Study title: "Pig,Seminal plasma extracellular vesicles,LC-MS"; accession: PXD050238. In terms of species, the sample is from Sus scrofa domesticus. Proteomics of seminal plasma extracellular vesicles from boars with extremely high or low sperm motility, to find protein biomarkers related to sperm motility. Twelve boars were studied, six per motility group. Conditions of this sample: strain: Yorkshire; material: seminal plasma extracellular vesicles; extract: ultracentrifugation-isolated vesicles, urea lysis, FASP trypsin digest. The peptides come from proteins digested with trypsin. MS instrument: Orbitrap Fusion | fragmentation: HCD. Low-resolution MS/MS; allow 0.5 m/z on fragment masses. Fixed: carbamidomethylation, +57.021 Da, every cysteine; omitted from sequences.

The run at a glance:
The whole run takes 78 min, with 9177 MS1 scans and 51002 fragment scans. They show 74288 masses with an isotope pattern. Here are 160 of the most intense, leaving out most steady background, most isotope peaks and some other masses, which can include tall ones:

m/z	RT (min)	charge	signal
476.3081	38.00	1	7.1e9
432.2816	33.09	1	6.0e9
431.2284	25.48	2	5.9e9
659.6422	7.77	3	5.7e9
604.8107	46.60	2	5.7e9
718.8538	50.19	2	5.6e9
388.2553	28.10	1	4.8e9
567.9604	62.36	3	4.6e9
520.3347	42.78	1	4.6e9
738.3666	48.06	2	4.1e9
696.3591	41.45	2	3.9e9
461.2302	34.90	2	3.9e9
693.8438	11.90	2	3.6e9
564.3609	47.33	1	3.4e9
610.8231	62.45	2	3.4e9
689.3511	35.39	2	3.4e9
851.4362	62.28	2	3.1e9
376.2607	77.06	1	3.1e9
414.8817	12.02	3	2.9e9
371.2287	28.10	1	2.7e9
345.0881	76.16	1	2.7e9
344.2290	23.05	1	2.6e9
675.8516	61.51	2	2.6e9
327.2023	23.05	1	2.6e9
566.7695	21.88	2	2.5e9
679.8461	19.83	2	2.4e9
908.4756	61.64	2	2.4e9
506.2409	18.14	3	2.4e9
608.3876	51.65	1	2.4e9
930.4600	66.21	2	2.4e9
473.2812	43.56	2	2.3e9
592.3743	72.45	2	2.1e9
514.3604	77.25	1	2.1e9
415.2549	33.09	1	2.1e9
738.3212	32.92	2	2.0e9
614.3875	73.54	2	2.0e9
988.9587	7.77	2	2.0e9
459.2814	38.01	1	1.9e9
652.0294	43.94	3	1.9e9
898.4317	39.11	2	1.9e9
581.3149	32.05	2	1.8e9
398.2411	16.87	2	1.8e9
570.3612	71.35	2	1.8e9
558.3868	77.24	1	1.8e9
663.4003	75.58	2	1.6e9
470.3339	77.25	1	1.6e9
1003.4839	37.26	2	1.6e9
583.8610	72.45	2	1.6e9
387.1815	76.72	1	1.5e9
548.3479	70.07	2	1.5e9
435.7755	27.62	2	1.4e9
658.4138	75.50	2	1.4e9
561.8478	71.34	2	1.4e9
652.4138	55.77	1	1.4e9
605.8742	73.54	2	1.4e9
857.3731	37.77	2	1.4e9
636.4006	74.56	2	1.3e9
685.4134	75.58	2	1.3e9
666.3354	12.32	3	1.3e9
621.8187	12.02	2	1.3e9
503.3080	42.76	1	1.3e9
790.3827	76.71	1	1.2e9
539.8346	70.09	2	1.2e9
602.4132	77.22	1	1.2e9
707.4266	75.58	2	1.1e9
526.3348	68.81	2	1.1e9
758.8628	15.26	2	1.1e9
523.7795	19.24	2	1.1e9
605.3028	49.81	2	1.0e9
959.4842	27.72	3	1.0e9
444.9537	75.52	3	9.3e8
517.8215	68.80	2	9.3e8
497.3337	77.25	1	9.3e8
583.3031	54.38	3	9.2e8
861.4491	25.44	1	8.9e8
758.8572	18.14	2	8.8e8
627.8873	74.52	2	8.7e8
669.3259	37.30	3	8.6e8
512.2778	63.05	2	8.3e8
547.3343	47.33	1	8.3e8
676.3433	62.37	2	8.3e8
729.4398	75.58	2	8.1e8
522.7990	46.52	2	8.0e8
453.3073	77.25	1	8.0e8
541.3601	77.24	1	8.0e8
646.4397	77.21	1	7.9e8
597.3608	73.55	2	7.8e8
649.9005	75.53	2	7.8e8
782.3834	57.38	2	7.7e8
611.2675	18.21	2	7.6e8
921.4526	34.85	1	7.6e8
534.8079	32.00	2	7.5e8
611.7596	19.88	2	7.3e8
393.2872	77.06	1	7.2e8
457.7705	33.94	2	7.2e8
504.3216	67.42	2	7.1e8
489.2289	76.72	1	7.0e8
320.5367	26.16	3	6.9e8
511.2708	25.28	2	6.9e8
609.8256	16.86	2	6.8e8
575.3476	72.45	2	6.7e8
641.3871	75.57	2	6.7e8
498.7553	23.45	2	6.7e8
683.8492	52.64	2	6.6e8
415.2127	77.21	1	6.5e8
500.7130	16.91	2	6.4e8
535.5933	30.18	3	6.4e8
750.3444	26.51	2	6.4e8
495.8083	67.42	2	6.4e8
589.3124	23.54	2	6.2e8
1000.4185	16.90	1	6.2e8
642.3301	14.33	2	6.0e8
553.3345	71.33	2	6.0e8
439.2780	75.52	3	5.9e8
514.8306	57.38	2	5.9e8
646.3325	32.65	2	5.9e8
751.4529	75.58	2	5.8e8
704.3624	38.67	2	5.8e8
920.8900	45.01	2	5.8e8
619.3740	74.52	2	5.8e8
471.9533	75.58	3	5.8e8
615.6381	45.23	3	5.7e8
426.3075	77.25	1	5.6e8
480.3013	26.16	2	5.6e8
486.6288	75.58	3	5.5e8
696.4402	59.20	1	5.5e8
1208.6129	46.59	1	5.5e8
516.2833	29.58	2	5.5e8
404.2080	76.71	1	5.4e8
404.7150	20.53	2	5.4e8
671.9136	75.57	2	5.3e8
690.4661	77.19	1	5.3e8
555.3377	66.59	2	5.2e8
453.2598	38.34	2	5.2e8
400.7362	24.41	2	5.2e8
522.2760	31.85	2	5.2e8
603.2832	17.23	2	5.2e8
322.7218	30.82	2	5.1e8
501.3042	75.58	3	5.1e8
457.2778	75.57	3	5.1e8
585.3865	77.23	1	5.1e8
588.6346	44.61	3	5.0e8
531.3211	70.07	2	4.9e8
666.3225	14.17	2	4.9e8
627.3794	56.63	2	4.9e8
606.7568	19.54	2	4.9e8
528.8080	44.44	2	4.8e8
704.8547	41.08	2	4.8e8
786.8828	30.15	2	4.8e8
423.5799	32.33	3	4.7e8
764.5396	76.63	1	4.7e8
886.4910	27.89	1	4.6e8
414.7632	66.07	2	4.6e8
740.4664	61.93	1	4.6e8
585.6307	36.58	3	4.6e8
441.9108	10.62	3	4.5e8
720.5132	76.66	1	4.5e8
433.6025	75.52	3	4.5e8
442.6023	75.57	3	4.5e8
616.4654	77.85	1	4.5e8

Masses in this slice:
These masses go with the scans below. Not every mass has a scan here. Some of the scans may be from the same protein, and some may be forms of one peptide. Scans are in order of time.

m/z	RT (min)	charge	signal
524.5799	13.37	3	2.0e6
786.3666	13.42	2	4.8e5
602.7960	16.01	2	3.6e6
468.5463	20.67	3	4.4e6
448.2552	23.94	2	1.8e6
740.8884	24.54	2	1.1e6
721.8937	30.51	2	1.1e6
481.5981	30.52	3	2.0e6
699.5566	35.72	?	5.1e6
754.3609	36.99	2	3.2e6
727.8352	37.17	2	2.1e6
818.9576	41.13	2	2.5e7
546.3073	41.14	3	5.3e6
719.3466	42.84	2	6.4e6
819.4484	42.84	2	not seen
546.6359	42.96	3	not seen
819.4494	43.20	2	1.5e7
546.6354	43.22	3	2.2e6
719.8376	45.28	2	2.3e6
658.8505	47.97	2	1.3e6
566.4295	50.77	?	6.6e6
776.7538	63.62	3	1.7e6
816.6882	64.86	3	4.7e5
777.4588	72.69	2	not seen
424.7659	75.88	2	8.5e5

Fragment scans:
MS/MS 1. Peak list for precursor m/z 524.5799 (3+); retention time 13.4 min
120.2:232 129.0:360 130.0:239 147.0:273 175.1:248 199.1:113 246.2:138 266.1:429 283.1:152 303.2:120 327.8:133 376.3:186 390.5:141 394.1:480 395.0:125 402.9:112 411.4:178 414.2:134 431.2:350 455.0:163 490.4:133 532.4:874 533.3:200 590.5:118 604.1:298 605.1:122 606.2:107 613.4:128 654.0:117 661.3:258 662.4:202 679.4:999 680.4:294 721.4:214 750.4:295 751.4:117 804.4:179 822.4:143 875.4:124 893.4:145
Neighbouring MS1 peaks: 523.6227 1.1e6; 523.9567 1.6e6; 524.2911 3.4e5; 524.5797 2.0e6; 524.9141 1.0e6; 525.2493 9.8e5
Peptide: GAHQPDN[+0.9840]TAFTQQR
ID confidence: high, 95%
Protein: Cell cycle control protein (TMEM30B, A0A4X1WCS0)
Explained peaks:
175.1,y1
303.2,y2
431.2,y3
532.4,y4
679.4,y5
750.4,y6
654.0,y11++
129.0,b2
266.1,b3
394.1,b4
246.2,b5++
721.4,b7
822.4,b8
893.4,b9
414.2,y3-NH3
661.3,y5-H2O
804.4,b8-H2O
402.9,b8-H2O++
395.0,b4 M+1
533.3,y4 M+1
680.4,y5 M+1
751.4,y6 M+1

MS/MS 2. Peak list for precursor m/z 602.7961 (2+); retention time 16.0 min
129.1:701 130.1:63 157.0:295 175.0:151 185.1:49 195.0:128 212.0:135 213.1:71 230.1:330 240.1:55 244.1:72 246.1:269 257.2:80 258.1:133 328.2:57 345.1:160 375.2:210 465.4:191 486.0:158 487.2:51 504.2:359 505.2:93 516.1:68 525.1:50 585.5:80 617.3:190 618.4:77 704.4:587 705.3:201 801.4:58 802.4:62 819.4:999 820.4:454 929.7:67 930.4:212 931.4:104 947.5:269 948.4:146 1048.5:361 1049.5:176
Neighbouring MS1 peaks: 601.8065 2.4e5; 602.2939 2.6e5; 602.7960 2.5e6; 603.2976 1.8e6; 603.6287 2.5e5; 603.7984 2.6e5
Peptide: GVTQDSIEEAR
ID confidence: very high, 99%
Protein: Alanine aminotransferase 1 (PPP1R16A, A0A287BMB4)
Explained peaks:
175.0,y1
246.1,y2
375.2,y3
504.2,y4
617.3,y5
704.4,y6
819.4,y7
947.5,y8
1048.5,y9
525.1,y9++
157.0,b2
258.1,b3
487.2,y4-NH3
801.4,y7-H2O
930.4,y8-NH3
465.4,y8-H2O++
240.1,b3-H2O
129.1,a2
230.1,a3
505.2,y4 M+1
618.4,y5 M+1
705.3,y6 M+1
820.4,y7 M+1
931.4,y8-NH3 M+1
948.4,y8 M+1
1049.5,y9 M+1

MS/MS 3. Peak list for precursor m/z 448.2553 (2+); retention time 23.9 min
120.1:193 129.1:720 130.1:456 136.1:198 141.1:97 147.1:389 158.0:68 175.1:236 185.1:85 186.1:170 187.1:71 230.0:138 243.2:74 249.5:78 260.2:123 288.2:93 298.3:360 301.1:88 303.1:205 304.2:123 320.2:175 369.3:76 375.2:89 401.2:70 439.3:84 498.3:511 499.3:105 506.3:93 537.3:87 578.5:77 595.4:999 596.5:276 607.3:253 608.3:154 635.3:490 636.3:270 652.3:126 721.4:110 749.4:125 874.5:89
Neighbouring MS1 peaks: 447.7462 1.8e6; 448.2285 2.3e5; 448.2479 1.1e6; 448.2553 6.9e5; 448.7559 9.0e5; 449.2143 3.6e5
Peptide: AGGDPPLLR
ID confidence: very high, 99%
Protein: Alanine aminotransferase 1 (PPP1R16A, A0A287BMB4)
Explained peaks:
175.1,y1
288.2,y2
401.2,y3
498.3,y4
249.5,y4++
595.4,y5
298.3,y5++
129.1,b2
186.1,b3
301.1,b4
608.3,b7
721.4,b8
578.5,y5-NH3
439.3,precursor-H2O++
499.3,y4 M+1
596.5,y5 M+1

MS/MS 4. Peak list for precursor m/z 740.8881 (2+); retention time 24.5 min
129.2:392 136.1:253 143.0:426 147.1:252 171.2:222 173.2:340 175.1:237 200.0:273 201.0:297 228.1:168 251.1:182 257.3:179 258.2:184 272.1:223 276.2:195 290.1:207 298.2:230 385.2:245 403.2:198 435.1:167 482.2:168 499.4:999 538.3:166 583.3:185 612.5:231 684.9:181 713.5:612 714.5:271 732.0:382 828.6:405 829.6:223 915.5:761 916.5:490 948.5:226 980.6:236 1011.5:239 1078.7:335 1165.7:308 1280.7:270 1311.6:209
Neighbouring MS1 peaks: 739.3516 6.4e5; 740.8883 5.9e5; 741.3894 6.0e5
Peptide: no confident match

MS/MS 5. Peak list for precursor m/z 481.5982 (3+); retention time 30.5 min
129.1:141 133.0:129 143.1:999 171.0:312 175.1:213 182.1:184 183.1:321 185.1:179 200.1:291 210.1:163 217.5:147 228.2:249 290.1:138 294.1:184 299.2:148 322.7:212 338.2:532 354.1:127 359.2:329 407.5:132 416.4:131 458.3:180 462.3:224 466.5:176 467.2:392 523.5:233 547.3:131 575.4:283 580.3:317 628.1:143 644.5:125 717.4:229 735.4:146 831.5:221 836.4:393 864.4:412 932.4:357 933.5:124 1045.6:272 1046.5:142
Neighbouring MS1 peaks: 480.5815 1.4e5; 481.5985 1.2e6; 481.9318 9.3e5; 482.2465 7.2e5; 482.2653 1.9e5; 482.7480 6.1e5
Peptide: AVQVLTNHLEYR
ID confidence: very high, 99%
Protein: Cystatin-11 (A0A8D1M2A6)
Explained peaks:
175.1,y1
338.2,y2
467.2,y3
580.3,y4
717.4,y5
359.2,y5++
831.5,y6
416.4,y6++
932.4,y7
1045.6,y8
523.5,y8++
171.0,b2
299.2,b3
628.1,y10-H2O++
143.1,a2
933.5,y7 M+1
1046.5,y8 M+1

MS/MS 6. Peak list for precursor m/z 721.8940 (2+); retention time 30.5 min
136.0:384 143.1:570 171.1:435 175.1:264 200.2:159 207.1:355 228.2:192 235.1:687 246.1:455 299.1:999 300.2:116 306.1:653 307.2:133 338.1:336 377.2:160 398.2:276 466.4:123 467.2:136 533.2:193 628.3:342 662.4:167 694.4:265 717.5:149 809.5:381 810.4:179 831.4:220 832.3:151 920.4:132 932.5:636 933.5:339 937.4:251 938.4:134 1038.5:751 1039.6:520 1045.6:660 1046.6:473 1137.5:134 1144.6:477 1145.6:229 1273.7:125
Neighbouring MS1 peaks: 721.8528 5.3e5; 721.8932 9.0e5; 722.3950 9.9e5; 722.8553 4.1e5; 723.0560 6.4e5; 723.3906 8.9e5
Same neutral mass as scan 5, in a different charge state and at about the same time. Recurring here: scan 5's b3, y1, y2, y3, y5, y6, y7 and y8.
Peptide: AVQVLTNHLEYR
ID confidence: very high, 99%
Protein: Cystatin-11 (A0A8D1M2A6)
Explained peaks:
175.1,y1
338.1,y2
467.2,y3
717.5,y5
831.4,y6
932.5,y7
1045.6,y8
1144.6,y9
171.1,b2
299.1,b3
398.2,b4
143.1,a2
136.0,immonium Y
832.3,y6 M+1
933.5,y7 M+1
1046.6,y8 M+1
1145.6,y9 M+1

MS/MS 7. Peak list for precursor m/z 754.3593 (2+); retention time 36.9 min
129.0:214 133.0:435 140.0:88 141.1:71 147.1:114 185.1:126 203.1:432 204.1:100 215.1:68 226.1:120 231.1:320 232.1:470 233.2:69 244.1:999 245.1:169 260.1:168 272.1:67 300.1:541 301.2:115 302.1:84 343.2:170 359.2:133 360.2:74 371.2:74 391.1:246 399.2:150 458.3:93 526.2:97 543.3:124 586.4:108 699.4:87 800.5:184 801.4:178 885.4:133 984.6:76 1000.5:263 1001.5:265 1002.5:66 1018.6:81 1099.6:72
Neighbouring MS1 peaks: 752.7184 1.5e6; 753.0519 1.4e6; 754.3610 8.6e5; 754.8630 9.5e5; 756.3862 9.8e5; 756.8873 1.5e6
Peptide: unidentified

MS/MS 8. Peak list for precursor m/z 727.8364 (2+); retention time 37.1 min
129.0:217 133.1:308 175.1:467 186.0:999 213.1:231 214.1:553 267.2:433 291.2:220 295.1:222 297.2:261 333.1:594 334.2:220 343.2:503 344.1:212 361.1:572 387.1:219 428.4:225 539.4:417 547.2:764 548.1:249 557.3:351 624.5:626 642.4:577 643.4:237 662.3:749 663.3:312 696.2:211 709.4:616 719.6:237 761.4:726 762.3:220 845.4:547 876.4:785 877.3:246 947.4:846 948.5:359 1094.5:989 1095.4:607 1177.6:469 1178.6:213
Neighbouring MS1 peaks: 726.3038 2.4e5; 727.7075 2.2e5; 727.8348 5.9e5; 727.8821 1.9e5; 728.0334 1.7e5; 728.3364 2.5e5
Peptide: NVM[+15.9949]FAN[+0.9840]VDVDSAR
ID confidence: high, 95%
Protein: Thioredoxin domain-containing protein 8 (TXNDC8, A0A8D0J108)
Explained peaks:
175.1,y1
547.2,y5
662.3,y6
761.4,y7
876.4,y8
947.4,y9
1094.5,y10
214.1,b2
361.1,b3
343.2,b3-H2O
186.0,a2
333.1,y3 or a3
719.6,precursor-NH3++
548.1,y5 M+1
663.3,y6 M+1
762.3,y7 M+1
877.3,y8 M+1
948.5,y9 M+1
1095.4,y10 M+1

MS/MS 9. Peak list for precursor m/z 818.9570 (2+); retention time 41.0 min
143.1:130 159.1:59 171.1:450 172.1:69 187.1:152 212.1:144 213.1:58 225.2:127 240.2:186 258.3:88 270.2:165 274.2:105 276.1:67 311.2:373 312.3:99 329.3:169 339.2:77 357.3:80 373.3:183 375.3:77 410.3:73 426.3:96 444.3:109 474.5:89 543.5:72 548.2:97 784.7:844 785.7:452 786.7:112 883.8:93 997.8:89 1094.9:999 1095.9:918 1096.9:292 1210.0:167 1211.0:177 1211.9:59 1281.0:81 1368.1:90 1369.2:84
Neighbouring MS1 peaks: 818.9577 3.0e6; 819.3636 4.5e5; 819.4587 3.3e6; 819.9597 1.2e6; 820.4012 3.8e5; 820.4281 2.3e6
Peptide: VAVSADPNVPNVVVTR
ID confidence: very high, 99%
Protein: Rho GDP-dissociation inhibitor 1 (ARHGDIA, A0A8D1SFL6)
Explained peaks:
276.1,y2
375.3,y3
474.5,y4
784.7,y7
883.8,y8
997.8,y9
1094.9,y10
548.2,y10++
1210.0,y11
1281.0,y12
1368.1,y13
171.1,b2
270.2,b3
357.3,b4
543.5,b6
258.3,y2-H2O
339.2,b4-H2O
410.3,b5-H2O
143.1,a2
329.3,a4
785.7,y7 M+1
1369.2,y13 M+1

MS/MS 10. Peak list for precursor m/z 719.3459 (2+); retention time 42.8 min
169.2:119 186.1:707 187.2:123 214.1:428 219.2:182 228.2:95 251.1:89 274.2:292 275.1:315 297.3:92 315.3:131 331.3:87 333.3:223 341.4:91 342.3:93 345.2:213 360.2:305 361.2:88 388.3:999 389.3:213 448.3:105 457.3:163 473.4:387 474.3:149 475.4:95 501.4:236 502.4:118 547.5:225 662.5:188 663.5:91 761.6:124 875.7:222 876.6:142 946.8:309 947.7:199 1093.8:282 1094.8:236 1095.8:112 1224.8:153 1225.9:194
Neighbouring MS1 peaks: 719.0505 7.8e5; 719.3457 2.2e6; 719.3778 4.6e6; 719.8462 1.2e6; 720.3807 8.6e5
Relative to scan 8, this peptide measures about 16.98 Da lighter. The peaks in common include that scan's b2, y5, y6 and y7.
Peptide: NVMFANVDVDSAR
ID confidence: very high, 99%
Protein: Thioredoxin domain-containing protein 8 (TXNDC8, A0A8D0J108)
Explained peaks:
333.3,y3
448.3,y4
547.5,y5
662.5,y6
761.6,y7
875.7,y8
946.8,y9
1093.8,y10
1224.8,y11
214.1,b2
345.2,b3
228.2,y2-H2O
315.3,y3-H2O
186.1,a2
663.5,y6 M+1
876.6,y8 M+1
947.7,y9 M+1
1094.8,y10 M+1

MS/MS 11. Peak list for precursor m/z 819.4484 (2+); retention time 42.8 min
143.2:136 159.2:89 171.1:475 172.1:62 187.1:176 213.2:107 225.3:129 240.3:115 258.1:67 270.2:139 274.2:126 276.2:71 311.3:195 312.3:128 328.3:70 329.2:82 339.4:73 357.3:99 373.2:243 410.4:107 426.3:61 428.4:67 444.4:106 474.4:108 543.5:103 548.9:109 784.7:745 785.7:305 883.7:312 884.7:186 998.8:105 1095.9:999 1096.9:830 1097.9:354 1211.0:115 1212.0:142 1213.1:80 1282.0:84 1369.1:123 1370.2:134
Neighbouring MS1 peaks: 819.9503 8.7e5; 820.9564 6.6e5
Compared with scan 9, the neutral mass is about 0.98 Da heavier. Recurring here: that scan's b2, b3, b4, b6, y2, y4, y7 and y8.
Peptide: VAVSADPN[+0.9840]VPNVVVTR
ID confidence: high, 90%
Other contenders: VAVSADPNVPN[+0.9840]VVVTR [very low, 5%]
The site of the modification is ambiguous.
Protein: Rho GDP-dissociation inhibitor 1 (ARHGDIA, A0A8D1SFL6)
Explained peaks for the leading candidate:
276.2,y2
474.4,y4
784.7,y7
883.7,y8
998.8,y9
1095.9,y10
1211.0,y11
1282.0,y12
1369.1,y13
171.1,b2
270.2,b3
357.3,b4
428.4,b5
543.5,b6
258.1,y2-H2O
339.4,b4-H2O
410.4,b5-H2O
143.2,a2
785.7,y7 M+1
884.7,y8 M+1
1096.9,y10 M+1

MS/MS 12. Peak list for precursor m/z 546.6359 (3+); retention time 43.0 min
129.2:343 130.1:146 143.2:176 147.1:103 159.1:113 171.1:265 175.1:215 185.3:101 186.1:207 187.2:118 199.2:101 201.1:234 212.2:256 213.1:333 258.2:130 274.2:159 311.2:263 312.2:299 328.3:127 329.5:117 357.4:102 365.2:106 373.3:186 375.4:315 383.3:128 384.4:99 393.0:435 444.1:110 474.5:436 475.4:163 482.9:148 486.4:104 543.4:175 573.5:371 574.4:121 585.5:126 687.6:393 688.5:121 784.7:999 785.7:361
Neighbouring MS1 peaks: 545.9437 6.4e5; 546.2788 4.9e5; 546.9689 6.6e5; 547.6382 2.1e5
Same neutral mass as scan 11, at another charge and at about the same time. A modification may sit on another residue here, which would move the fragments between the two sites. The peaks in common include scan 11's b2, b6 and y4.
Peptide: VAVSADPNVPN[+0.9840]VVVTR
ID confidence: moderate, 75%
Other contenders: VAVSADPN[+0.9840]VPNVVVTR [very low, 20%]
The site of the modification is ambiguous.
Protein: Rho GDP-dissociation inhibitor 1 (ARHGDIA, A0A8D1SFL6)
Explained peaks for the leading candidate:
175.1,y1
375.4,y3
474.5,y4
573.5,y5
171.1,b2
543.4,b6
258.2,y2-H2O
143.2,a2
357.4,b4 or y3-H2O
475.4,y4 M+1
574.4,y5 M+1

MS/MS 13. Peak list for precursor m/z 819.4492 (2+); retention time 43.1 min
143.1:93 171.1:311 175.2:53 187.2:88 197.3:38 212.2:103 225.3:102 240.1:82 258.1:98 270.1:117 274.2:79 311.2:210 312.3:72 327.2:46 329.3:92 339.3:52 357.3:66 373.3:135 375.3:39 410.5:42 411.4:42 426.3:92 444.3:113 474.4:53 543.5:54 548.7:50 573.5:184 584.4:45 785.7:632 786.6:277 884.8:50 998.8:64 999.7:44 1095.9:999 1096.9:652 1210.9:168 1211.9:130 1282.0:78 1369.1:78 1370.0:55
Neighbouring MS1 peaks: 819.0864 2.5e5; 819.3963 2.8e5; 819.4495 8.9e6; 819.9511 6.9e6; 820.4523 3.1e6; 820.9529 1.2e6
The same precursor as scan 11 and at about the same time. A modification may sit on another residue here, which would move the fragments between the two sites. The peaks in common include that scan's b3, b6, y4, y9, y10, y11, y12 and y13.
Peptide: VAVSADPNVPN[+0.9840]VVVTR
ID confidence: very high, 98%
Protein: Rho GDP-dissociation inhibitor 1 (ARHGDIA, A0A8D1SFL6)
Explained peaks:
175.2,y1
375.3,y3
474.4,y4
573.5,y5
785.7,y7
884.8,y8
998.8,y9
1095.9,y10
548.7,y10++
1210.9,y11
1282.0,y12
1369.1,y13
171.1,b2
270.1,b3
543.5,b6
339.3,b4-H2O
410.5,b5-H2O
411.4,b5-NH3
143.1,a2
329.3,a4
786.6,y7 M+1
999.7,y9 M+1
1096.9,y10 M+1
1211.9,y11 M+1
1370.0,y13 M+1

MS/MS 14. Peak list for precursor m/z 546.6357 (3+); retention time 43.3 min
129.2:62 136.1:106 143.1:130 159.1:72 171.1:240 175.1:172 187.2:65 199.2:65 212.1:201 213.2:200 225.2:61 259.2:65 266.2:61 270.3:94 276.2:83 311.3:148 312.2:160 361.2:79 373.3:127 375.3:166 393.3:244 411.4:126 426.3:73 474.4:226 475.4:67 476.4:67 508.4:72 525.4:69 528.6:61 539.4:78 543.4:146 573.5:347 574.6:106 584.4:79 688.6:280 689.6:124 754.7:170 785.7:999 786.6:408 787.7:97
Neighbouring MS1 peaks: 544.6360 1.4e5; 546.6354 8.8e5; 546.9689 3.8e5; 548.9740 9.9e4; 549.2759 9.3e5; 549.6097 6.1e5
The same neutral mass as scan 13, at another charge and at about the same time. Shared peaks include scan 13's b2, b3, b6, y1, y3, y4, y5 and y7.
Peptide: VAVSADPNVPN[+0.9840]VVVTR
ID confidence: very high, 98%
Protein: Rho GDP-dissociation inhibitor 1 (ARHGDIA, A0A8D1SFL6)
Explained peaks:
175.1,y1
276.2,y2
375.3,y3
474.4,y4
573.5,y5
688.6,y6
785.7,y7
393.3,y7++
171.1,b2
270.3,b3
543.4,b6
754.7,b8
259.2,y2-NH3
539.4,y10-H2O++
525.4,b6-H2O
143.1,a2
475.4,y4 M+1
574.6,y5 M+1
689.6,y6 M+1
786.6,y7 M+1

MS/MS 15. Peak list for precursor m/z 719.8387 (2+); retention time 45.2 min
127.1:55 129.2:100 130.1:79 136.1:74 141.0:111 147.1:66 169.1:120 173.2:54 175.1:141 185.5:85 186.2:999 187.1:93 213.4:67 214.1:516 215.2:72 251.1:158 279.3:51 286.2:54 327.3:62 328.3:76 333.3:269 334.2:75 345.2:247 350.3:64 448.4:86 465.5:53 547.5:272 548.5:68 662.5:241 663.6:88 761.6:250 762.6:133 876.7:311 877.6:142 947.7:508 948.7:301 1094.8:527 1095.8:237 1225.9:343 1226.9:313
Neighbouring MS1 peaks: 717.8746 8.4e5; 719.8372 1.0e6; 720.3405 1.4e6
Against scan 10, the neutral mass is about 0.99 Da heavier. Shared peaks include that scan's b2, b3, y3, y4, y5, y6 and y7.
Peptide: NVMFAN[+0.9840]VDVDSAR
ID confidence: high, 95%
Protein: Thioredoxin domain-containing protein 8 (TXNDC8, A0A8D0J108)
Explained peaks:
175.1,y1
333.3,y3
448.4,y4
547.5,y5
662.5,y6
761.6,y7
876.7,y8
947.7,y9
1094.8,y10
1225.9,y11
214.1,b2
345.2,b3
465.5,y9-H2O++
327.3,b3-H2O
328.3,b3-NH3
186.2,a2
548.5,y5 M+1
663.6,y6 M+1
762.6,y7 M+1
877.6,y8 M+1
948.7,y9 M+1
1095.8,y10 M+1
1226.9,y11 M+1

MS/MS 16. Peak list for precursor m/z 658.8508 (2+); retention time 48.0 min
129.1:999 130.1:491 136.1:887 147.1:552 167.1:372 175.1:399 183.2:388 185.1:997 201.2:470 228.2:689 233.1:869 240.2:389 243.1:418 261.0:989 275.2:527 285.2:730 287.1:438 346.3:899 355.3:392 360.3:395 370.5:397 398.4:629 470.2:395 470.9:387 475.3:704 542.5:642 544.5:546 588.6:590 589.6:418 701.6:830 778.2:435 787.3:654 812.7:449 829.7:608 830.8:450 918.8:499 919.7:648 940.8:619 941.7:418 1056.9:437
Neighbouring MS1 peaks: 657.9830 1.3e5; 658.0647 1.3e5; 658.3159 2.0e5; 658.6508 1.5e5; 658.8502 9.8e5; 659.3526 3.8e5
Peptide: EMVQQLLEAGAK
ID confidence: very high, 99%
Protein: Alanine aminotransferase 1 (PPP1R16A, A0A287BMB4)
Explained peaks:
147.1,y1
275.2,y3
346.3,y4
475.3,y5
588.6,y6
701.6,y7
829.7,y8
1056.9,y10
261.0,b2
360.3,b3
129.1,y1-H2O
243.1,b2-H2O
233.1,a2

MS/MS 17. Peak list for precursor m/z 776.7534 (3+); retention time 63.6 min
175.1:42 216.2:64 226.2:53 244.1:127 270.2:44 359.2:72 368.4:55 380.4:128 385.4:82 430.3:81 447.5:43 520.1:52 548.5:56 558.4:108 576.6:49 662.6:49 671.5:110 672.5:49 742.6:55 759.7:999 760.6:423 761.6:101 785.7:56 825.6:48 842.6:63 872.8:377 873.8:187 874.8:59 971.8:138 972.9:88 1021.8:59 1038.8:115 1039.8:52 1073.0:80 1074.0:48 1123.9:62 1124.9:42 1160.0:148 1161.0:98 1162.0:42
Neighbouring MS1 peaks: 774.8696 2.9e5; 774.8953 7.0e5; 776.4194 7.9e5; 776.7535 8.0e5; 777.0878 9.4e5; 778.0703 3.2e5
Peptide: unidentified

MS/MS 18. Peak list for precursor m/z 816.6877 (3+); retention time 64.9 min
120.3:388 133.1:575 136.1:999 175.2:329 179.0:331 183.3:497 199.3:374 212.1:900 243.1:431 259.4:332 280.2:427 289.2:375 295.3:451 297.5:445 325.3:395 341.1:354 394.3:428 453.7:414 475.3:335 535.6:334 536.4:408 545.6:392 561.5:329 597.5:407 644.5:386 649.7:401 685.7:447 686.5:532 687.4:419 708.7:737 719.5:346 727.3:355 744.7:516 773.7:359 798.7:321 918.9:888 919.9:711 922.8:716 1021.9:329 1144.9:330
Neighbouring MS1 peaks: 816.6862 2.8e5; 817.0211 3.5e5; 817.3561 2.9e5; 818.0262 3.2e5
Peptide: unassigned

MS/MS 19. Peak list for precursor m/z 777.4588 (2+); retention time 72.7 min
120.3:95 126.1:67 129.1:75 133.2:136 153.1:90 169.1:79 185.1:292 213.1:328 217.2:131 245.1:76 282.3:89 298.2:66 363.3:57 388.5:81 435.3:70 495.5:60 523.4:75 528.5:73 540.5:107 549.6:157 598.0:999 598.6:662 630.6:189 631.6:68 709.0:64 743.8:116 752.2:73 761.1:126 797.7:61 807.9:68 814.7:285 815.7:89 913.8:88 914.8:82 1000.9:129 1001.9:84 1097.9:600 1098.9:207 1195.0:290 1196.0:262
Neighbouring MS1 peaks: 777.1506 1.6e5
Peptide: VLFPPSVALLEAAAR
ID confidence: very high, 99%
Protein: Alanine aminotransferase 1 (PPP1R16A, A0A287BMB4)
Explained peaks:
388.5,y4
630.6,y6
743.8,y7
814.7,y8
913.8,y9
1000.9,y10
1097.9,y11
549.6,y11++
1195.0,y12
598.0,y12++
213.1,b2
797.7,y8-NH3
120.3,immonium F
631.6,y6 M+1
815.7,y8 M+1
1001.9,y10 M+1
1098.9,y11 M+1
1196.0,y12 M+1

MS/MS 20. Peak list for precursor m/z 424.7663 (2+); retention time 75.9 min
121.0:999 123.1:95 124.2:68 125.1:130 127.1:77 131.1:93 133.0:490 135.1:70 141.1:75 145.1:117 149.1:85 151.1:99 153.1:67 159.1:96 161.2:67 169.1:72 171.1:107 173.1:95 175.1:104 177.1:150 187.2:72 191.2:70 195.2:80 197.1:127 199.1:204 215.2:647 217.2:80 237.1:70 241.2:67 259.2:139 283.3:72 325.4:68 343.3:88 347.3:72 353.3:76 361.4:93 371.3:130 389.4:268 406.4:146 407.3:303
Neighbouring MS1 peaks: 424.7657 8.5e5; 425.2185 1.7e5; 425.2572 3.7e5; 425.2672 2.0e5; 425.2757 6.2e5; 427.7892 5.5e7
Peptide: no peptide assigned

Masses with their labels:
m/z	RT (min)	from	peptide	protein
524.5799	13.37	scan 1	GAHQPDN[+0.9840]TAFTQQR	TMEM30B
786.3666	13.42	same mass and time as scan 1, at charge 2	GAHQPDN[+0.9840]TAFTQQR	TMEM30B
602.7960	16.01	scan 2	GVTQDSIEEAR	PPP1R16A
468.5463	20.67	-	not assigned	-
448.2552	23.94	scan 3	AGGDPPLLR	PPP1R16A
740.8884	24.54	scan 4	not assigned	-
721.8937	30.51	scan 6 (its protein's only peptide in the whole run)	AVQVLTNHLEYR	Cystatin-11 (A0A8D1M2A6) (rests on one peptide)
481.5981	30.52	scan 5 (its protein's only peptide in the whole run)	AVQVLTNHLEYR	Cystatin-11 (A0A8D1M2A6) (rests on one peptide)
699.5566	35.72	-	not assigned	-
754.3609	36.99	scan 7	not assigned	-
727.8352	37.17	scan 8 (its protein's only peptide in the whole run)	NVM[+15.9949]FAN[+0.9840]VDVDSAR	TXNDC8 (rests on one peptide)
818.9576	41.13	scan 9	VAVSADPNVPNVVVTR	ARHGDIA
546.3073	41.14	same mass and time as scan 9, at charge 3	VAVSADPNVPNVVVTR	ARHGDIA
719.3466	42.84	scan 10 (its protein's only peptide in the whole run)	NVMFANVDVDSAR	TXNDC8 (rests on one peptide)
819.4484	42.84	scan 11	VAVSADPN[+0.9840]VPNVVVTR (site uncertain)	ARHGDIA
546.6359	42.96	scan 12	VAVSADPNVPN[+0.9840]VVVTR (site uncertain)	ARHGDIA
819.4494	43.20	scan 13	VAVSADPNVPN[+0.9840]VVVTR	ARHGDIA
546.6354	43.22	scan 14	VAVSADPNVPN[+0.9840]VVVTR	ARHGDIA
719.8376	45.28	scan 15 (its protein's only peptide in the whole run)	NVMFAN[+0.9840]VDVDSAR	TXNDC8 (rests on one peptide)
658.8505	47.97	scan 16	EMVQQLLEAGAK	PPP1R16A
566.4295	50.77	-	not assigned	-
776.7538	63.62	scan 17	not assigned	-
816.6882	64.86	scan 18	not assigned	-
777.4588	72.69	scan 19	VLFPPSVALLEAAAR	PPP1R16A
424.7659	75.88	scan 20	not assigned	-

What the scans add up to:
- Scans 2, 3, 16 and 19: 4 peptides of Alanine aminotransferase 1 (PPP1R16A, A0A287BMB4). These scans cover residues 67-81, 118-129, 194-204 and 498-506 of its 1057 residues.